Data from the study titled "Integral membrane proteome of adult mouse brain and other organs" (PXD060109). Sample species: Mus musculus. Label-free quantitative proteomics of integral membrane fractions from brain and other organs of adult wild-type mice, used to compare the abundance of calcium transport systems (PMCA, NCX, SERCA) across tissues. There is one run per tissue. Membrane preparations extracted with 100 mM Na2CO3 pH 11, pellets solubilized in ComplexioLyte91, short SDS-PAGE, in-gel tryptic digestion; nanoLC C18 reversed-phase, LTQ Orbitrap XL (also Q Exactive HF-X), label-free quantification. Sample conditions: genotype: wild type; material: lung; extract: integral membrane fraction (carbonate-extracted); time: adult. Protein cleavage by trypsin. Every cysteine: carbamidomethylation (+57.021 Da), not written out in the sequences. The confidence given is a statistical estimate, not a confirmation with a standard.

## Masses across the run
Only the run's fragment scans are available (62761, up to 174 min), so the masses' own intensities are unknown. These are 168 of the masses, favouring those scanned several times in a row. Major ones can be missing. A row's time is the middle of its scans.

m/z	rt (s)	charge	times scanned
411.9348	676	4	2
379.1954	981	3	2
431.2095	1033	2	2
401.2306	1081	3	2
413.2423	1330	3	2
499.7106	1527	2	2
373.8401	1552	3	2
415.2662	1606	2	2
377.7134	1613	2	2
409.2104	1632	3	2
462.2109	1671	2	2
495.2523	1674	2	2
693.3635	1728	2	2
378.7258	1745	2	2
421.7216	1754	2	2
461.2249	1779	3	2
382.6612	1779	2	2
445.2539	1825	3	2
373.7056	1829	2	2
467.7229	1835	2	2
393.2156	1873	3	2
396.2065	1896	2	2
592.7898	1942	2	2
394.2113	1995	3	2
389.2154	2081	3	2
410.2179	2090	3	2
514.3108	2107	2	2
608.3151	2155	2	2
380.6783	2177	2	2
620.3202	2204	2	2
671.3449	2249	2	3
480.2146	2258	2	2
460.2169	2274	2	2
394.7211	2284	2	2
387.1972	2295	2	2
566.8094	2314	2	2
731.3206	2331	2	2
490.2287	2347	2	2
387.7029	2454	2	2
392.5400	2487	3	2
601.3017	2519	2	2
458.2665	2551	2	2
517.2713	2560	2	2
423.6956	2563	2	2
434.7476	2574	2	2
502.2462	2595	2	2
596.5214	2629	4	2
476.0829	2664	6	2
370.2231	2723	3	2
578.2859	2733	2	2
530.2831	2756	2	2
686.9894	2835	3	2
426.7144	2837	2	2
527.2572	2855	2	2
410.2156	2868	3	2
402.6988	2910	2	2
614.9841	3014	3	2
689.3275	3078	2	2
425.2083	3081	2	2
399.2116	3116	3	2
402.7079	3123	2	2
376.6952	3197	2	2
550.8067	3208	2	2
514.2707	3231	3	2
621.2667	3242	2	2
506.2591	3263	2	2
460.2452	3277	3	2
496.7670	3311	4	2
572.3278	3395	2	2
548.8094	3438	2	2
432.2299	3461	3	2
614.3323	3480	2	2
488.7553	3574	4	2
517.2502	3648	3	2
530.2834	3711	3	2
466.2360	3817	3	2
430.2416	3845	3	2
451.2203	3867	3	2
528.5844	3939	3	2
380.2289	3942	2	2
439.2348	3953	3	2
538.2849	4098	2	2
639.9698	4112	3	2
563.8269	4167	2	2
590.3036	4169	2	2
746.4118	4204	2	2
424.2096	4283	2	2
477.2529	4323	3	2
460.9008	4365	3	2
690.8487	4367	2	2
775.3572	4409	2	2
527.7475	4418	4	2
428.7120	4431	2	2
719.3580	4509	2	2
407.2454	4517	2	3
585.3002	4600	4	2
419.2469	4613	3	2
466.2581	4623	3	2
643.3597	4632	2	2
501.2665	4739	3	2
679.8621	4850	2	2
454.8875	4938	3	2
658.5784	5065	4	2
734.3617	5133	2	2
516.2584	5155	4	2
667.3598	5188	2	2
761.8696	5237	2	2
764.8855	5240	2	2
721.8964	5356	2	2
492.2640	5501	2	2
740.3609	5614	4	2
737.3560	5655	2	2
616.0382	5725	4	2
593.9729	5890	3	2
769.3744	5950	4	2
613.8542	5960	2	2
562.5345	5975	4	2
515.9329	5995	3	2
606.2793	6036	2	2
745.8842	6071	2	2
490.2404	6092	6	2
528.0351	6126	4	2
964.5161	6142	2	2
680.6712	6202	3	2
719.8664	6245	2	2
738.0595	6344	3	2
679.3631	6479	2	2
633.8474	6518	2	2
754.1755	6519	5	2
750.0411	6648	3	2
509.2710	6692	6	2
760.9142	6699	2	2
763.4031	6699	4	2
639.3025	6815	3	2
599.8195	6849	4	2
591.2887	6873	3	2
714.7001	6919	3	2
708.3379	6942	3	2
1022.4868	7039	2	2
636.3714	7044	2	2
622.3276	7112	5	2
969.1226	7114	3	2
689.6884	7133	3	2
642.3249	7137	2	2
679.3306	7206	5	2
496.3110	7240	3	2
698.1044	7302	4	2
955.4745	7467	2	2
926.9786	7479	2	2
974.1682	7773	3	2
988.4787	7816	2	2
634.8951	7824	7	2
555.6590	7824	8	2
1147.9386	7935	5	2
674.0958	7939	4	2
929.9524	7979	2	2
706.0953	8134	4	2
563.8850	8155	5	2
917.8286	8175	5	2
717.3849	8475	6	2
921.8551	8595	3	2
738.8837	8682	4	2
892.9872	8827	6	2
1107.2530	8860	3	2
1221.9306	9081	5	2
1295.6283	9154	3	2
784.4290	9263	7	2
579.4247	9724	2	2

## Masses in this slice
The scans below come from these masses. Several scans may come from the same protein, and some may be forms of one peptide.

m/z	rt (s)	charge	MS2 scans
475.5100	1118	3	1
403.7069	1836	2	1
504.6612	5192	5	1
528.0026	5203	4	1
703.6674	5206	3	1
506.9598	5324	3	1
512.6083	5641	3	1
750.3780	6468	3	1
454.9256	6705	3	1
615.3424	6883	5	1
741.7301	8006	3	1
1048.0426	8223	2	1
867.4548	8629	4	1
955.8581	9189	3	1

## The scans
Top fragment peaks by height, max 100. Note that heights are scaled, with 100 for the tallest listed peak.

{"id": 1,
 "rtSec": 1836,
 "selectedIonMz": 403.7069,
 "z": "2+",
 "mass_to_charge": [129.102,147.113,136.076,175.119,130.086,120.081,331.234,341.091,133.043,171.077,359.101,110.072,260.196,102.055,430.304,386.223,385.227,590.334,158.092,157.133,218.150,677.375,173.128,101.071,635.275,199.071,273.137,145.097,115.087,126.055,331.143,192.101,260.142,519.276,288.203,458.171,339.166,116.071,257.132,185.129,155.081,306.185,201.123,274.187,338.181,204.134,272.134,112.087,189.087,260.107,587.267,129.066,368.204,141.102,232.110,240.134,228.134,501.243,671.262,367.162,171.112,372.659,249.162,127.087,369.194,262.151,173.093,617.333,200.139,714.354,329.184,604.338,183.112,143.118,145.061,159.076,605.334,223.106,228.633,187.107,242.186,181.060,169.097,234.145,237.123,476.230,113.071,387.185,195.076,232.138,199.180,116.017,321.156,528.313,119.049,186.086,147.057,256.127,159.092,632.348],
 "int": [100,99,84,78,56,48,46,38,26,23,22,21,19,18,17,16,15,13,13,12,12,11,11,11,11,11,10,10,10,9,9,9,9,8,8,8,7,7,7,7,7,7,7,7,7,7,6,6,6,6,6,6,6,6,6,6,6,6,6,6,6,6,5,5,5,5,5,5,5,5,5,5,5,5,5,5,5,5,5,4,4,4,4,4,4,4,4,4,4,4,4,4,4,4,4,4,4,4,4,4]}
Sequence: ESCVAIK
Reliability: 99%
Alternatives: none found
What each peak is: a1+ = 102.055; y1-H2O+ = 129.102; y1-NH3+ = 130.086; Imm-C(cam) = 133.043; y1+ = 147.113; a2+ = 189.087; b2-H2O+ = 199.071; y2-H2O+ = 242.186; y2+ = 260.196; internal-CVA = 331.143; y3+ = 331.234; b3-H2O+ = 359.101; y4+ = 430.304; b4-H2O+ = 458.171; y5+ = 590.334; y6+ = 677.375

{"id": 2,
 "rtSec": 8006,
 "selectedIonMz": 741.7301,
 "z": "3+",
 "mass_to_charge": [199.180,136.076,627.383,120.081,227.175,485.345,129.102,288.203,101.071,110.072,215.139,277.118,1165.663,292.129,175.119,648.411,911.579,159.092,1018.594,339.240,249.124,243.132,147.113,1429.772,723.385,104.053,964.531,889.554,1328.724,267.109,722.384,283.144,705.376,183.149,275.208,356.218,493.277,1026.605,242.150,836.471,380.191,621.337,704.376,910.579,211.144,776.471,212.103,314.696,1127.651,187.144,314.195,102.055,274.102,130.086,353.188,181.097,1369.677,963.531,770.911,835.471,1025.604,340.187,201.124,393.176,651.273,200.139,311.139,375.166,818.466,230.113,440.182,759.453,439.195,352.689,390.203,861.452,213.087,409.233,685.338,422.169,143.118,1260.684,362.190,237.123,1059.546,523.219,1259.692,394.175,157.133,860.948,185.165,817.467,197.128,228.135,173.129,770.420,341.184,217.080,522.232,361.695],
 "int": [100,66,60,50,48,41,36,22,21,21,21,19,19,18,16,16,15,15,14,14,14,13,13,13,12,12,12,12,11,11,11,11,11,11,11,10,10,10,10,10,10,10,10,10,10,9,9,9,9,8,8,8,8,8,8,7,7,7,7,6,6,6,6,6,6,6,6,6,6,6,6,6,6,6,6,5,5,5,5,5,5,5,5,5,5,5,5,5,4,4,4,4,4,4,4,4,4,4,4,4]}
Sequence: LLEFYQTYFEIQYPLKK
Reliability: 99%
Alternatives: none found
What each peak is: Imm-Q = 101.071; Imm-E = 102.055; Imm-F = 120.081; y1-H2O+ = 129.102; y1-NH3+ = 130.086; Imm-Y = 136.076; y1+ = 147.113; a2+ = 199.180; b2+ = 227.175; y2+ = 275.208; internal-PLK = 339.240; b3+ = 356.218; internal-YQT-H2O = 375.166; internal-LEF = 390.203; internal-YQT = 393.176; internal-EFY-H2O = 422.169; internal-FYQ = 439.195; internal-EFY = 440.182; y4+ = 485.345; y5+ = 648.411; y12-H2O++ = 770.420; y12-NH3++ = 770.911; y6+ = 776.471; y13++ = 860.948; y13++ isotope = 861.452; y7+ = 889.554; y8+ = 1018.594; y9+ = 1165.663; y10+ = 1328.724; y11+ = 1429.772

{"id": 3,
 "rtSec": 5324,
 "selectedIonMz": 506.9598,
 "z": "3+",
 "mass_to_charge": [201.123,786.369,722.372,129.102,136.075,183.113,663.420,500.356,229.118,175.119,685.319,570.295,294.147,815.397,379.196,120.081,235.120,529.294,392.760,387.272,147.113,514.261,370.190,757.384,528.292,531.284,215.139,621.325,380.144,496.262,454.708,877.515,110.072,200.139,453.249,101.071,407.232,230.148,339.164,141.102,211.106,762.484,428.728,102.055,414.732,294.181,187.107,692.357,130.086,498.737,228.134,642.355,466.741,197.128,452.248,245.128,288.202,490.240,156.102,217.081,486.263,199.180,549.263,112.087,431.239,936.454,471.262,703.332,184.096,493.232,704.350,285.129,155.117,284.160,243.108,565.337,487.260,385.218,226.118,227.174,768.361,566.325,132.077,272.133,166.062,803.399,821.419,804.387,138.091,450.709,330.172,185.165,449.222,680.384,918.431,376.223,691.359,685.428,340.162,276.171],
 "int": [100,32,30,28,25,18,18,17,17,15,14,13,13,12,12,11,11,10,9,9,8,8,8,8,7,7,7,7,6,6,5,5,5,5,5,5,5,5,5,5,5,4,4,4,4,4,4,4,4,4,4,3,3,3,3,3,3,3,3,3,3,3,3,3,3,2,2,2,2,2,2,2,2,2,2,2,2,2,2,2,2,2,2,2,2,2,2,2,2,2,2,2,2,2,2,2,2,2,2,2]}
Sequence: RDLEKDVYLVIR
Reliability: 99%
Alternatives: none found
What each peak is: Imm-E = 102.055; Imm-R-NH3 = 112.087; Imm-Y = 136.075; y1+ = 175.119; b2+ = 272.133; y2+ = 288.202; b6-H2O++ = 370.190; internal-VYL = 376.223; b6++ = 379.196; b3+ = 385.218; y3+ = 387.272; b7++ = 428.728; a4+ = 486.263; y4+ = 500.356; b4+ = 514.261; b5+ = 642.355; y5+ = 663.420; b6+ = 757.384; y6+ = 762.484; y7+ = 877.515

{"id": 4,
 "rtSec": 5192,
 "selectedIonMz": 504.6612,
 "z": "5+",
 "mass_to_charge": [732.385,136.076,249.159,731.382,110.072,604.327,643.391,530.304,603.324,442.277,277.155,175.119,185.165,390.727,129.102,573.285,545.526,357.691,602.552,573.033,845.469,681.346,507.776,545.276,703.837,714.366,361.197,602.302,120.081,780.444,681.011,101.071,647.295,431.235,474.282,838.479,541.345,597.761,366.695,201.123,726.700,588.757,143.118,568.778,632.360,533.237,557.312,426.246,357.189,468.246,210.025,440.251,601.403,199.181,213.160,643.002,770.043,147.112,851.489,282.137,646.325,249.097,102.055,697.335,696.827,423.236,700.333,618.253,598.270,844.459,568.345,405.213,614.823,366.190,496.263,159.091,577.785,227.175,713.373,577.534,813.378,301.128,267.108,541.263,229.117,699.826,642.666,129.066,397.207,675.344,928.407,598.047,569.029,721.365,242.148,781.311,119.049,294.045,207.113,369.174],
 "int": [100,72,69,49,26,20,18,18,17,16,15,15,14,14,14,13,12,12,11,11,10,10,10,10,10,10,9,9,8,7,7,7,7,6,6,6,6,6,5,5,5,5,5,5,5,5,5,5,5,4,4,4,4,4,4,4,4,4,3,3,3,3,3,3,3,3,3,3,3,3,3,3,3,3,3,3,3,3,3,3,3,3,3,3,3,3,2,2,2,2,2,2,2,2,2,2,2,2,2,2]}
Sequence: LVEHDQLRDGQDVYAHLVQQR
Reliability: 99%
Alternatives: none found
What each peak is: Imm-Q = 101.071; Imm-E = 102.055; Imm-H = 110.072; Imm-Y = 136.076; y1+ = 175.119; a2+ = 185.165; b2+ = 213.160; y6++ = 390.727; y7++ = 426.246; y3+ = 431.235; b8++ = 496.263; y8++ = 507.776; y4+ = 530.304; b9-NH3++ = 545.276; y9++ = 557.312; b10-H2O++ = 573.285; y10++ = 614.823; y16+++ = 642.666; y16+++ isotope = 643.002; y5+ = 643.391; b11++ = 646.325; y17+++ = 681.011; y17+++ isotope = 681.346; b12++ = 703.837; y18+++ = 726.700; y6+ = 780.444; y7+ = 851.489
Further peaks fit a co-eluting peptide: YIQELWR [z=2] - b2+ = 277.155; y2+ = 361.197; b3+ = 405.213; y3+ = 474.282; y4+ = 603.324; y5+ = 731.382

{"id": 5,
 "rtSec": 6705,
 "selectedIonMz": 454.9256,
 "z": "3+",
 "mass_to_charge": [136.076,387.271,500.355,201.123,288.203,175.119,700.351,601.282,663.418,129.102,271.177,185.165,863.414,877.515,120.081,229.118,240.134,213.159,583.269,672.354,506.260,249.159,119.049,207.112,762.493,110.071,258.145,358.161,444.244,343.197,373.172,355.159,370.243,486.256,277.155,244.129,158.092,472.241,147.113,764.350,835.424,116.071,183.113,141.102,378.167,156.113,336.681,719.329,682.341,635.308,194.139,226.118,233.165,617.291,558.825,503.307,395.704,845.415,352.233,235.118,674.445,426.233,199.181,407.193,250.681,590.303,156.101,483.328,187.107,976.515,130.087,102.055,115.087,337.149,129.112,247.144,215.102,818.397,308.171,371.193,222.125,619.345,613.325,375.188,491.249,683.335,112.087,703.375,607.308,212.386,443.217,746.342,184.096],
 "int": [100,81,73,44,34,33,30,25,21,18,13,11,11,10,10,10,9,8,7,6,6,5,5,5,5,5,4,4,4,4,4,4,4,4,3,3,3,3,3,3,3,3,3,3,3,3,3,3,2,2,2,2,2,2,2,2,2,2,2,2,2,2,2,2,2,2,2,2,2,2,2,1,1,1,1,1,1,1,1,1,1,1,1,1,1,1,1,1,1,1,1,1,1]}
Compared with scan 3, this peptide measures about 156.10 Da lighter. Recurring here: that scan's y1+, y2+, y3+, y4+, y5+, y6+ and y7+. Moved by the same mass: that scan's b3+ to 229.118 (b2+ here), b4+ to 358.161 (b3+ here), b5+ to 486.256 (b4+ here), b6+ to 601.282 (b5+ here).
Sequence: DLEKDVYLVIR
Reliability: 99%
Alternatives: none found
What each peak is: Imm-E = 102.055; Imm-R-NH3 = 112.087; Imm-R = 129.112; Imm-Y = 136.076; y1-NH3+ = 158.092; y1+ = 175.119; internal-LV-CO = 185.165; internal-DV-CO = 187.107; y3++ = 194.139; a2+ = 201.123; internal-LV = 213.159; internal-DV = 215.102; b2+ = 229.118; b4-NH3++ = 235.118; internal-EK-H2O = 240.134; internal-KD = 244.129; internal-YL-CO = 249.159; y4++ = 250.681; internal-EK = 258.145; y2-NH3+ = 271.177; internal-YL = 277.155; y2+ = 288.203; internal-KDV = 343.197; internal-EKD-H2O = 355.159; b3+ = 358.161; y3-NH3+ = 370.243; internal-EKD = 373.172; internal-DVY = 378.167; y3+ = 387.271; internal-EKDV = 472.241; y4-NH3+ = 483.328; b4+ = 486.256; internal-DVYL = 491.249; y4+ = 500.355; y8++ = 503.307; internal-KDVY = 506.260; y9-H2O++ = 558.825; b5-H2O+ = 583.269; b5+ = 601.282; y5+ = 663.418; a6+ = 672.354; b6-H2O+ = 682.341; b6+ = 700.351; y6+ = 762.493; a7+ = 835.424; b7+ = 863.414; y7+ = 877.515

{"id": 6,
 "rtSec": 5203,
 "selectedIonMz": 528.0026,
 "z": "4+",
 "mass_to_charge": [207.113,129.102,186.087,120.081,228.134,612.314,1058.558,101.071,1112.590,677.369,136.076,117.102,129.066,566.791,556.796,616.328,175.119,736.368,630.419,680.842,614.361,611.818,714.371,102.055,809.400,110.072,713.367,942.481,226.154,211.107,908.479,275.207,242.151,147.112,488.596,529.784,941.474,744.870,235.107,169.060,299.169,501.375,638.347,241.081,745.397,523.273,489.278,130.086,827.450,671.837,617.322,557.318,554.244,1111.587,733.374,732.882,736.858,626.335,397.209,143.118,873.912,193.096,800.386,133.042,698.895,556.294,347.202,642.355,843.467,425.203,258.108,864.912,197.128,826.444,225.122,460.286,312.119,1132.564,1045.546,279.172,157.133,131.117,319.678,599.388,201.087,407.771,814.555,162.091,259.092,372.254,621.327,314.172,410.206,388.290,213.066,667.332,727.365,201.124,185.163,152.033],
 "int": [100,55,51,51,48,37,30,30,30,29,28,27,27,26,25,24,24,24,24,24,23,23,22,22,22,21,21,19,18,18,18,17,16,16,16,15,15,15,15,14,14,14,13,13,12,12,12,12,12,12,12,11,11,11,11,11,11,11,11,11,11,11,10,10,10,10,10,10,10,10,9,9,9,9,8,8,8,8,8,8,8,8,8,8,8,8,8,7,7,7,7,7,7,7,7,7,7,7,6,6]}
Sequence: SFGAEEQEVSHYKEALER
Reliability: 99%
Alternatives: none found
What each peak is: Imm-Q = 101.071; Imm-E = 102.055; Imm-H = 110.072; Imm-F = 120.081; Imm-Y = 136.076; y1+ = 175.119; a2+ = 207.113; b2+ = 235.107; internal-GAE = 258.108; internal-EAL = 314.172; y8++ = 523.273; y9++ = 566.791; y10++ = 616.328; y5+ = 617.322; y11-H2O++ = 671.837; y11++ = 680.842; y12-NH3++ = 736.368; y12++ = 744.870; y13-H2O++ = 800.386; y13++ = 809.400; y14-H2O++ = 864.912; y14++ = 873.912; y7+ = 908.479; y8+ = 1045.546; y9+ = 1132.564

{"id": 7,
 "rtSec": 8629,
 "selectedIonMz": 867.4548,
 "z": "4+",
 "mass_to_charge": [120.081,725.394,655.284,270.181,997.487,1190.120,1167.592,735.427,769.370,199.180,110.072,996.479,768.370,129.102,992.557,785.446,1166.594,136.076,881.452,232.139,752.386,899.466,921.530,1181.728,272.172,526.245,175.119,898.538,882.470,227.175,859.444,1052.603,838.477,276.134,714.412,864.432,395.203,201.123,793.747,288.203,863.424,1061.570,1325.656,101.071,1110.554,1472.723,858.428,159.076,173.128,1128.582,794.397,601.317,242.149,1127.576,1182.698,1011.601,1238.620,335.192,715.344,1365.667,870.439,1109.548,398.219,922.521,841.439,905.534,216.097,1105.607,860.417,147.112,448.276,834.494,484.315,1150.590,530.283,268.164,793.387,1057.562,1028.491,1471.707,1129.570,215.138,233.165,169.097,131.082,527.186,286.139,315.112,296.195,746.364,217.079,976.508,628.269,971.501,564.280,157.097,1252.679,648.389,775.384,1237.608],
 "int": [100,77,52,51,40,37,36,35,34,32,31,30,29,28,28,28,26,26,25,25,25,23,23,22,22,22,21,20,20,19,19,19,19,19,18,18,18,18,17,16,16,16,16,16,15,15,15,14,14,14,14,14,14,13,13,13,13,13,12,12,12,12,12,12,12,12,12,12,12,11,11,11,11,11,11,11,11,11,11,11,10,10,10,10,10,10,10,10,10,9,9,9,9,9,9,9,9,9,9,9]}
Sequence: SASTESLVLTVPCGPDATNSQAVGLLLALAAHFR
Reliability: 90%
Alternatives: none found
What each peak is: Imm-Q = 101.071; Imm-H = 110.072; Imm-F = 120.081; a2+ = 131.082; b2+ = 159.076; y1+ = 175.119; internal-VGL = 270.181; internal-PCG = 315.112; y4+ = 530.283; y5+ = 601.317; y6+ = 714.412; b8+ = 775.384; y7+ = 785.446; y23+++ = 793.747; y8+ = 898.538; b10-H2O+ = 971.501; y9+ = 1011.601; y21++ = 1061.570; y11+ = 1181.728; y23++ = 1190.120

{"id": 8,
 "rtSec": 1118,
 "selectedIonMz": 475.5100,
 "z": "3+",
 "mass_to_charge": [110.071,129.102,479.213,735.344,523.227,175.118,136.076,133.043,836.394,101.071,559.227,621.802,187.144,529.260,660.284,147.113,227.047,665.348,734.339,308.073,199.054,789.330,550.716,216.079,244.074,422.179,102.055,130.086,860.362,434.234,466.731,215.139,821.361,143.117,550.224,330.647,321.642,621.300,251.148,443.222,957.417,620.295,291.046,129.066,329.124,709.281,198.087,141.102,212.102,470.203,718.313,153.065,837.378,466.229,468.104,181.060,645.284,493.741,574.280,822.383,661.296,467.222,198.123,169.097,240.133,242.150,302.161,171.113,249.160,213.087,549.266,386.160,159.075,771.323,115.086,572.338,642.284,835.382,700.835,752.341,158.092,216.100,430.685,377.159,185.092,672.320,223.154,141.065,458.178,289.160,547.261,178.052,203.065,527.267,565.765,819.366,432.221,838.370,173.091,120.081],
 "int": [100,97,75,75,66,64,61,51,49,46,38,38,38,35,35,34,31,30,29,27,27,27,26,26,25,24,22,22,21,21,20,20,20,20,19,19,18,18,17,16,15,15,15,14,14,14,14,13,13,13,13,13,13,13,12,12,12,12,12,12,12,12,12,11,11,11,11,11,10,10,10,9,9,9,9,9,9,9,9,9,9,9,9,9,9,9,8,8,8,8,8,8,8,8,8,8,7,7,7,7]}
Sequence: CM(ox)CPAEHTSCR
Reliability: 99%
Alternatives: none found
What each peak is: Imm-E = 102.055; Imm-H = 110.071; a1+ = 133.043; y1-NH3+ = 158.092; y1+ = 175.118; b2-CH4SO+ = 244.074; b2+ = 308.073; y5-H2O++ = 321.642; internal-CPA = 329.124; y5++ = 330.647; y6-H2O++ = 386.160; y3+ = 422.179; y7++ = 430.685; b3+ = 468.104; y8-H2O++ = 470.203; y8++ = 479.213; y4+ = 523.227; y9-H2O++ = 550.224; y9-NH3++ = 550.716; y9++ = 559.227; y5-H2O+ = 642.284; y5+ = 660.284; y6-H2O+ = 771.323; y6+ = 789.330; y7+ = 860.362; y8+ = 957.417

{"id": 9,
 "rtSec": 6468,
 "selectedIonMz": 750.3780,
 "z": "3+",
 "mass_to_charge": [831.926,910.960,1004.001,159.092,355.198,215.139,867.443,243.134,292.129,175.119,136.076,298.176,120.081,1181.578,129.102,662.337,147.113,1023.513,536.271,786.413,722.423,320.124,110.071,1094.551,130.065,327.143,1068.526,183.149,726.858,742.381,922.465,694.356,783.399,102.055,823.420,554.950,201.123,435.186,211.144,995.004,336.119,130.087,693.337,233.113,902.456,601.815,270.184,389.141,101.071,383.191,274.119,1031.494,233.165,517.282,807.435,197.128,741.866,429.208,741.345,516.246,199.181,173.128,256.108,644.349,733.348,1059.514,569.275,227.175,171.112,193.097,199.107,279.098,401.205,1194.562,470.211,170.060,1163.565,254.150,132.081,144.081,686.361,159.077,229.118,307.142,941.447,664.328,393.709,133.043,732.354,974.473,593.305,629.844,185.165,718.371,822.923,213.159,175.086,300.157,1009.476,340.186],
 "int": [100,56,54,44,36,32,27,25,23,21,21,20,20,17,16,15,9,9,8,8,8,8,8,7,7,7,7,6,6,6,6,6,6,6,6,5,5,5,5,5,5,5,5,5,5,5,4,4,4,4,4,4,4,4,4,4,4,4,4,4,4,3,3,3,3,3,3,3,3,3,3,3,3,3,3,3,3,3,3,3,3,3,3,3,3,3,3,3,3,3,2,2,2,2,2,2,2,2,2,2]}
Sequence: LEWSAPLESGGREDLTYAVR
Reliability: 99%
Alternatives: none found
What each peak is: Imm-E = 102.055; Imm-Y = 136.076; internal-SA = 159.077; Imm-W = 159.092; internal-AV = 171.112; y1+ = 175.119; internal-PL-CO = 183.149; internal-DL-CO = 201.123; internal-PL = 211.144; a2+ = 215.139; internal-DL = 229.118; b2+ = 243.134; internal-WS-H2O = 256.108; internal-WS = 274.119; internal-PLE = 340.186; b3+ = 429.208; b4+ = 516.246; b5-H2O+ = 569.275; y12++ = 662.337; y6+ = 722.423; y13++ = 726.858; y14++ = 783.399; y15-H2O++ = 822.923; y15-NH3++ = 823.420; y15++ = 831.926; y16++ = 867.443; y17-NH3++ = 902.456; y17++ = 910.960; y18-H2O++ = 995.004; y18++ = 1004.001; y19-H2O++ = 1059.514; y19++ = 1068.526

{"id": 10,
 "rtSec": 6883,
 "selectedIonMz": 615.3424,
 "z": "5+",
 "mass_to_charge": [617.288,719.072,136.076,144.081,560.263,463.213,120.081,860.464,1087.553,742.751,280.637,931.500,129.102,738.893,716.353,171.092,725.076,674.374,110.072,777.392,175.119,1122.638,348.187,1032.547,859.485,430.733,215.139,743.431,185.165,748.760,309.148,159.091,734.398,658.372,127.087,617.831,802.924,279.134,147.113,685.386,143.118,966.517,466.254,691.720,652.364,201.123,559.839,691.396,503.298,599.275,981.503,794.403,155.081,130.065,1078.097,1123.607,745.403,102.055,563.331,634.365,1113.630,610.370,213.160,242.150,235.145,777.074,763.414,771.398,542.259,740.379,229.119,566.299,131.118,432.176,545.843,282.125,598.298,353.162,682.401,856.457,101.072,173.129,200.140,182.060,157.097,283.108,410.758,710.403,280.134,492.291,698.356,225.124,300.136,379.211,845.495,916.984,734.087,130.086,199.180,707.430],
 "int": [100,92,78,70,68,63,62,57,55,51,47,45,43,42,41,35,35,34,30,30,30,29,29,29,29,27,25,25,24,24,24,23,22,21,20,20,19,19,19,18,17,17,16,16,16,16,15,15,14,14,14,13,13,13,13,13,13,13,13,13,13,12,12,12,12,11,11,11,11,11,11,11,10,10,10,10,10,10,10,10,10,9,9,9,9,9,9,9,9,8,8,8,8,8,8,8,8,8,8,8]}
Sequence: RPEKPVLQGLTFTLHPGTVTALVGPN(deam)GSGK
Reliability: 95%
Alternatives: none found
What each peak is: Imm-Q = 101.072; Imm-E = 102.055; Imm-H = 110.072; Imm-F = 120.081; y1-H2O+ = 129.102; y1-NH3+ = 130.086; y1+ = 147.113; y6++ = 280.637; y7++ = 309.148; y4+ = 348.187; b7++ = 410.758; y5+ = 463.213; b9++ = 503.298; y6-H2O+ = 542.259; b10++ = 559.839; y6+ = 560.263; y7-H2O+ = 599.275; b11++ = 610.370; y7+ = 617.288; b18+++ = 658.372; b19+++ = 691.396; y8-H2O+ = 698.356; b6+ = 707.430; y8+ = 716.353; b20+++ = 725.076; b21+++ = 748.760; b15++ = 859.485; b20-H2O++ = 1078.097; b21-H2O++ = 1113.630; b21++ = 1122.638

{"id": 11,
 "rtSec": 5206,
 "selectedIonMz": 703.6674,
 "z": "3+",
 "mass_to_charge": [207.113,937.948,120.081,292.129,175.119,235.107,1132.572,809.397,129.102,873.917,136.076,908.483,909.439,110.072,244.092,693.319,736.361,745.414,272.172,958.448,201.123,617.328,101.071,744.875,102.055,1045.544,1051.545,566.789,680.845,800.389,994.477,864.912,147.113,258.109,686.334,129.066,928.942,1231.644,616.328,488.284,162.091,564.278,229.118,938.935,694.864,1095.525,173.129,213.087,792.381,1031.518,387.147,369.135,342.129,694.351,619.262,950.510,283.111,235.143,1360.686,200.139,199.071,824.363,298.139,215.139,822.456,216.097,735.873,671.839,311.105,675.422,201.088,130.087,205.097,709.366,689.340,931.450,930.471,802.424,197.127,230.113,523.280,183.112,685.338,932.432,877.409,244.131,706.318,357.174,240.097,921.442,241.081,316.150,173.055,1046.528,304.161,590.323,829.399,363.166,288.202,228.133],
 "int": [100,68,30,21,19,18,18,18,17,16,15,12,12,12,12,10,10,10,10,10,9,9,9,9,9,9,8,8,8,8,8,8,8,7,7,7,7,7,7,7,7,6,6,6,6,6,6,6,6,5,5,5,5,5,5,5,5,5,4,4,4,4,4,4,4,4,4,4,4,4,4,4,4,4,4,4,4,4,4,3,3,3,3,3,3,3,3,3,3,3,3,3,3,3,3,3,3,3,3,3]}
Same neutral mass as scan 6, in a different charge state and at about the same time. The peaks in common include scan 6's y8++, y9+, y9++, y10++, y11++, y12++, y13++ and y14++.
Sequence: SFGAEEQEVSHYKEALER
Reliability: 99%
Alternatives: none found
What each peak is: Imm-Q = 101.071; Imm-E = 102.055; Imm-H = 110.072; Imm-F = 120.081; internal-GA = 129.066; Imm-Y = 136.076; y1+ = 175.119; internal-AE = 201.088; internal-EV-CO = 201.123; internal-FG = 205.097; a2+ = 207.113; internal-EV = 229.118; internal-EQ-CO = 230.113; b2+ = 235.107; internal-EQ-H2O = 240.097; internal-EQ = 258.109; b3+ = 292.129; internal-EVS-H2O = 298.139; y2+ = 304.161; internal-EVS = 316.150; internal-QEV = 357.174; b4+ = 363.166; y4+ = 488.284; y8++ = 523.280; y9++ = 566.789; y10++ = 616.328; y5+ = 617.328; y11-H2O++ = 671.839; y11++ = 680.845; y12-H2O++ = 735.873; y12-NH3++ = 736.361; y12++ = 744.875; y6+ = 745.414; y13-H2O++ = 800.389; y13++ = 809.397; y14-H2O++ = 864.912; y14++ = 873.917; y7+ = 908.483; y15++ = 909.439; y16-H2O++ = 928.942; y16++ = 937.948; y8+ = 1045.544; y9+ = 1132.572; y10+ = 1231.644; y11+ = 1360.686

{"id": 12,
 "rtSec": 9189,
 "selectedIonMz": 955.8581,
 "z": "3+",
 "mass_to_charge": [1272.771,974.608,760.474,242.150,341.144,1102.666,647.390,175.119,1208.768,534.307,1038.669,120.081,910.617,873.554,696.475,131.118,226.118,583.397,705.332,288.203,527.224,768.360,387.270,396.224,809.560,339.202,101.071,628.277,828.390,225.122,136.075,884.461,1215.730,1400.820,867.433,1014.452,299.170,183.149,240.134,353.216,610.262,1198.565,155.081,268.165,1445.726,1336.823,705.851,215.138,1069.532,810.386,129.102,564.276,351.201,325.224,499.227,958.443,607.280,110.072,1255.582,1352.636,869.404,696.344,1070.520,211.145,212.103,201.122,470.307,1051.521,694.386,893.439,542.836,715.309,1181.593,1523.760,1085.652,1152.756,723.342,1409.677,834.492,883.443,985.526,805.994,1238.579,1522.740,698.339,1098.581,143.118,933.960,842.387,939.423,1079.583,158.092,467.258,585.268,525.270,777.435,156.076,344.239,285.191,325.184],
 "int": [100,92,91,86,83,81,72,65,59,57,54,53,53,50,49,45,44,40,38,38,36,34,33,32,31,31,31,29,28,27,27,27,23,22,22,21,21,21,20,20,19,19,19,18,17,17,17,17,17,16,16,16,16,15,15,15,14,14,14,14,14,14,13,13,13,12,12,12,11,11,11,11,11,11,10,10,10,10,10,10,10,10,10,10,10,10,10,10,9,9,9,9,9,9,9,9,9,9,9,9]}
Sequence: LQPQDWTSLEGPLQGLQTLLLM(ox)VLR
Reliability: 99%
Alternatives: none found
What each peak is: Imm-Q = 101.071; internal-GP = 155.081; y1-NH3+ = 158.092; y1+ = 175.119; internal-PL-CO = 183.149; internal-SL = 201.122; internal-PL = 211.145; internal-TL = 215.138; b2-NH3+ = 225.122; internal-QP = 226.118; b2+ = 242.150; internal-GPL = 268.165; y2+ = 288.203; internal-LQG = 299.170; b3+ = 339.202; internal-PQD = 341.144; y3+ = 387.270; internal-GPLQ = 396.224; b4+ = 467.258; y4-CH4SO+ = 470.307; internal-PQDW = 527.224; y4+ = 534.307; y9-H2O++ = 542.836; b5-H2O+ = 564.276; y5+ = 647.390; y6-CH4SO+ = 696.475; y6+ = 760.474; b6+ = 768.360; y14++ = 805.994; y7-CH4SO+ = 809.560; y15++ = 834.492; b7+ = 869.404; y7+ = 873.554; b8-NH3+ = 939.423; y8+ = 974.608; y9-CH4SO+ = 1038.669; b9-H2O+ = 1051.521; b9+ = 1069.532; y9-NH3+ = 1085.652; y9+ = 1102.666; b10+ = 1198.565; y11-CH4SO+ = 1208.768; y10+ = 1215.730; b11-NH3+ = 1238.579; b11+ = 1255.582; y11+ = 1272.771; y12-CH4SO+ = 1336.823; b12+ = 1352.636; y12+ = 1400.820

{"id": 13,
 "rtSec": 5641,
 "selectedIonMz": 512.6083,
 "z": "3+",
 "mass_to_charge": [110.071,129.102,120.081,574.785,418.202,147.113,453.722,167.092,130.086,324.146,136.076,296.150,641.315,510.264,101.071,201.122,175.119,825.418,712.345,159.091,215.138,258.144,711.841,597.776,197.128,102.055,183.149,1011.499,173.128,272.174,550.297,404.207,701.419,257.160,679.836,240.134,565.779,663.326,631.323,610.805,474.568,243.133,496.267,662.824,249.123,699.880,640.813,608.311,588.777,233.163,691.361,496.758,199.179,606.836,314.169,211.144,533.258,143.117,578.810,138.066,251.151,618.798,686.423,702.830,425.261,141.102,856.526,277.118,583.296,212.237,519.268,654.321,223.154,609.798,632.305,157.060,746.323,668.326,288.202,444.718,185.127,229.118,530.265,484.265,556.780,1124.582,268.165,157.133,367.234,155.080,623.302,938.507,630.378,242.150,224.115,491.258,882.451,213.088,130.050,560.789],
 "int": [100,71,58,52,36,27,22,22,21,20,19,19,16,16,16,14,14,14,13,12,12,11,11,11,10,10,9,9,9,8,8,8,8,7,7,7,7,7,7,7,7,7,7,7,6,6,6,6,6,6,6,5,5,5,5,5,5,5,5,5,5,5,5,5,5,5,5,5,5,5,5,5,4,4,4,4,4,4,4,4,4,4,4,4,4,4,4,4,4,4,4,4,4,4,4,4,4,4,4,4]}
Sequence: no confident match

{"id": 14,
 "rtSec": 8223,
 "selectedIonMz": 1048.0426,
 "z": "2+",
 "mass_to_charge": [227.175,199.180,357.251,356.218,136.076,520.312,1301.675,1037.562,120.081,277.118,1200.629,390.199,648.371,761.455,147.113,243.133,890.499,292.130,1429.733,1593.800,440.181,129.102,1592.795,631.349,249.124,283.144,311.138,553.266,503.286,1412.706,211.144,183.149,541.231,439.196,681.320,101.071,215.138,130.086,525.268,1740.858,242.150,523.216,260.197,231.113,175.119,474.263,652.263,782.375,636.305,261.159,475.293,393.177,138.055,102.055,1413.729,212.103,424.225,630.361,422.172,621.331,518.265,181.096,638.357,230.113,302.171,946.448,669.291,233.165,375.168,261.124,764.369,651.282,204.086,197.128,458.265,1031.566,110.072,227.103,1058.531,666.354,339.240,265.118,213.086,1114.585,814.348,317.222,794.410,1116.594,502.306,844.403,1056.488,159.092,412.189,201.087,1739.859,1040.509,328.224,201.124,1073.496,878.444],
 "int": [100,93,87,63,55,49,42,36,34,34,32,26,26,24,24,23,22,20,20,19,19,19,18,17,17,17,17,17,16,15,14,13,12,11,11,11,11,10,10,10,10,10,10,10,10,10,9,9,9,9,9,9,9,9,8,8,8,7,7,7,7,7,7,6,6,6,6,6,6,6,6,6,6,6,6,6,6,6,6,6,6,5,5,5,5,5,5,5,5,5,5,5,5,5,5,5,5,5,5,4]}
Relative to scan 2, this peptide measures about 128.10 Da lighter. Recurring here: scan 2's b2+, b3+ and y1+. Moved by the same mass: scan 2's y4+ to 357.251 (y3+ here), y5+ to 520.312 (y4+ here), y6+ to 648.371 (y5+ here), y7+ to 761.455 (y6+ here), y8+ to 890.499 (y7+ here).
Sequence: LLEFYQTYFEIQYPLK
Reliability: 99%
Alternatives: none found
What each peak is: Imm-Q = 101.071; Imm-E = 102.055; Imm-F = 120.081; y1-H2O+ = 129.102; y1-NH3+ = 130.086; Imm-Y = 136.076; y1+ = 147.113; internal-PL-CO = 183.149; a2+ = 199.180; internal-PL = 211.144; internal-QT-H2O = 212.103; internal-LE-CO = 215.138; b2+ = 227.175; internal-QT = 230.113; internal-IQ = 242.150; internal-LE = 243.133; internal-EF-CO = 249.124; y2+ = 260.197; internal-YP = 261.124; internal-TY = 265.118; internal-EF = 277.118; internal-FY-CO = 283.144; internal-YQ = 292.130; internal-FY = 311.138; a3+ = 328.224; y3-H2O+ = 339.240; b3+ = 356.218; y3+ = 357.251; internal-YQT-H2O = 375.168; internal-LEF = 390.199; internal-YQT = 393.177; internal-TYF = 412.189; internal-EFY-H2O = 422.172; internal-FYQ = 439.196; internal-EFY = 440.181; a4+ = 475.293; b4+ = 503.286; internal-FEIQ = 518.265; y4+ = 520.312; internal-TYFE = 541.231; internal-LEFY = 553.266; y5-NH3+ = 631.349; a5+ = 638.357; y5+ = 648.371; b5+ = 666.354; y6+ = 761.455; b6+ = 794.410; y7+ = 890.499; y8+ = 1037.562; b8-H2O+ = 1040.509; y9+ = 1200.629; y10+ = 1301.675; y11-NH3+ = 1412.706; y11+ = 1429.733; y12+ = 1592.795; y12+ isotope = 1593.800; y13+ = 1739.859

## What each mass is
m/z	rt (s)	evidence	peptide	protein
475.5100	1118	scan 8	CM(ox)CPAEHTSCR	Fbln5
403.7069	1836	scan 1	ESCVAIK	Ephb4
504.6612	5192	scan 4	LVEHDQLRDGQDVYAHLVQQR	Tap2
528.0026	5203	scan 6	SFGAEEQEVSHYKEALER	Tap2
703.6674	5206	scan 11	SFGAEEQEVSHYKEALER	Tap2
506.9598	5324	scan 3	RDLEKDVYLVIR	Tap2
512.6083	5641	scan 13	not assigned	-
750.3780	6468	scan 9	LEWSAPLESGGREDLTYAVR	Ephb4
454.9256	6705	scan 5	DLEKDVYLVIR	Tap2
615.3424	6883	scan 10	RPEKPVLQGLTFTLHPGTVTALVGPN(deam)GSGK	Tap2
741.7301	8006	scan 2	LLEFYQTYFEIQYPLKK	Lnpep
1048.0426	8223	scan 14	LLEFYQTYFEIQYPLK	Lnpep
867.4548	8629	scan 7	SASTESLVLTVPCGPDATNSQAVGLLLALAAHFR	Gpaa1
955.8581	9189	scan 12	LQPQDWTSLEGPLQGLQTLLLM(ox)VLR	Gpaa1

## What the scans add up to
- Scans 1 and 9: 2 peptides of Ephrin type-B receptor 4 (Ephb4, P54761). These scans cover residues 341-360 and 641-647 of its 987 residues.
- Scans 2 and 14: 2 peptides of Leucyl-cystinyl aminopeptidase (Lnpep, Q8C129). These scans cover residues 400-416 of its 1025 residues.
- Scans 3, 4, 5, 6, 10 and 11: 5 peptides of Antigen peptide transporter 2 (Tap2, P36371). These scans cover residues 343-360, 368-379, 479-508 and 679-699 of its 702 residues.
- Scans 7 and 12: 2 peptides of GPI-anchor transamidase component GPAA1 (Gpaa1, Q9WTK3). These scans cover residues 138-171 and 272-296 of its 621 residues.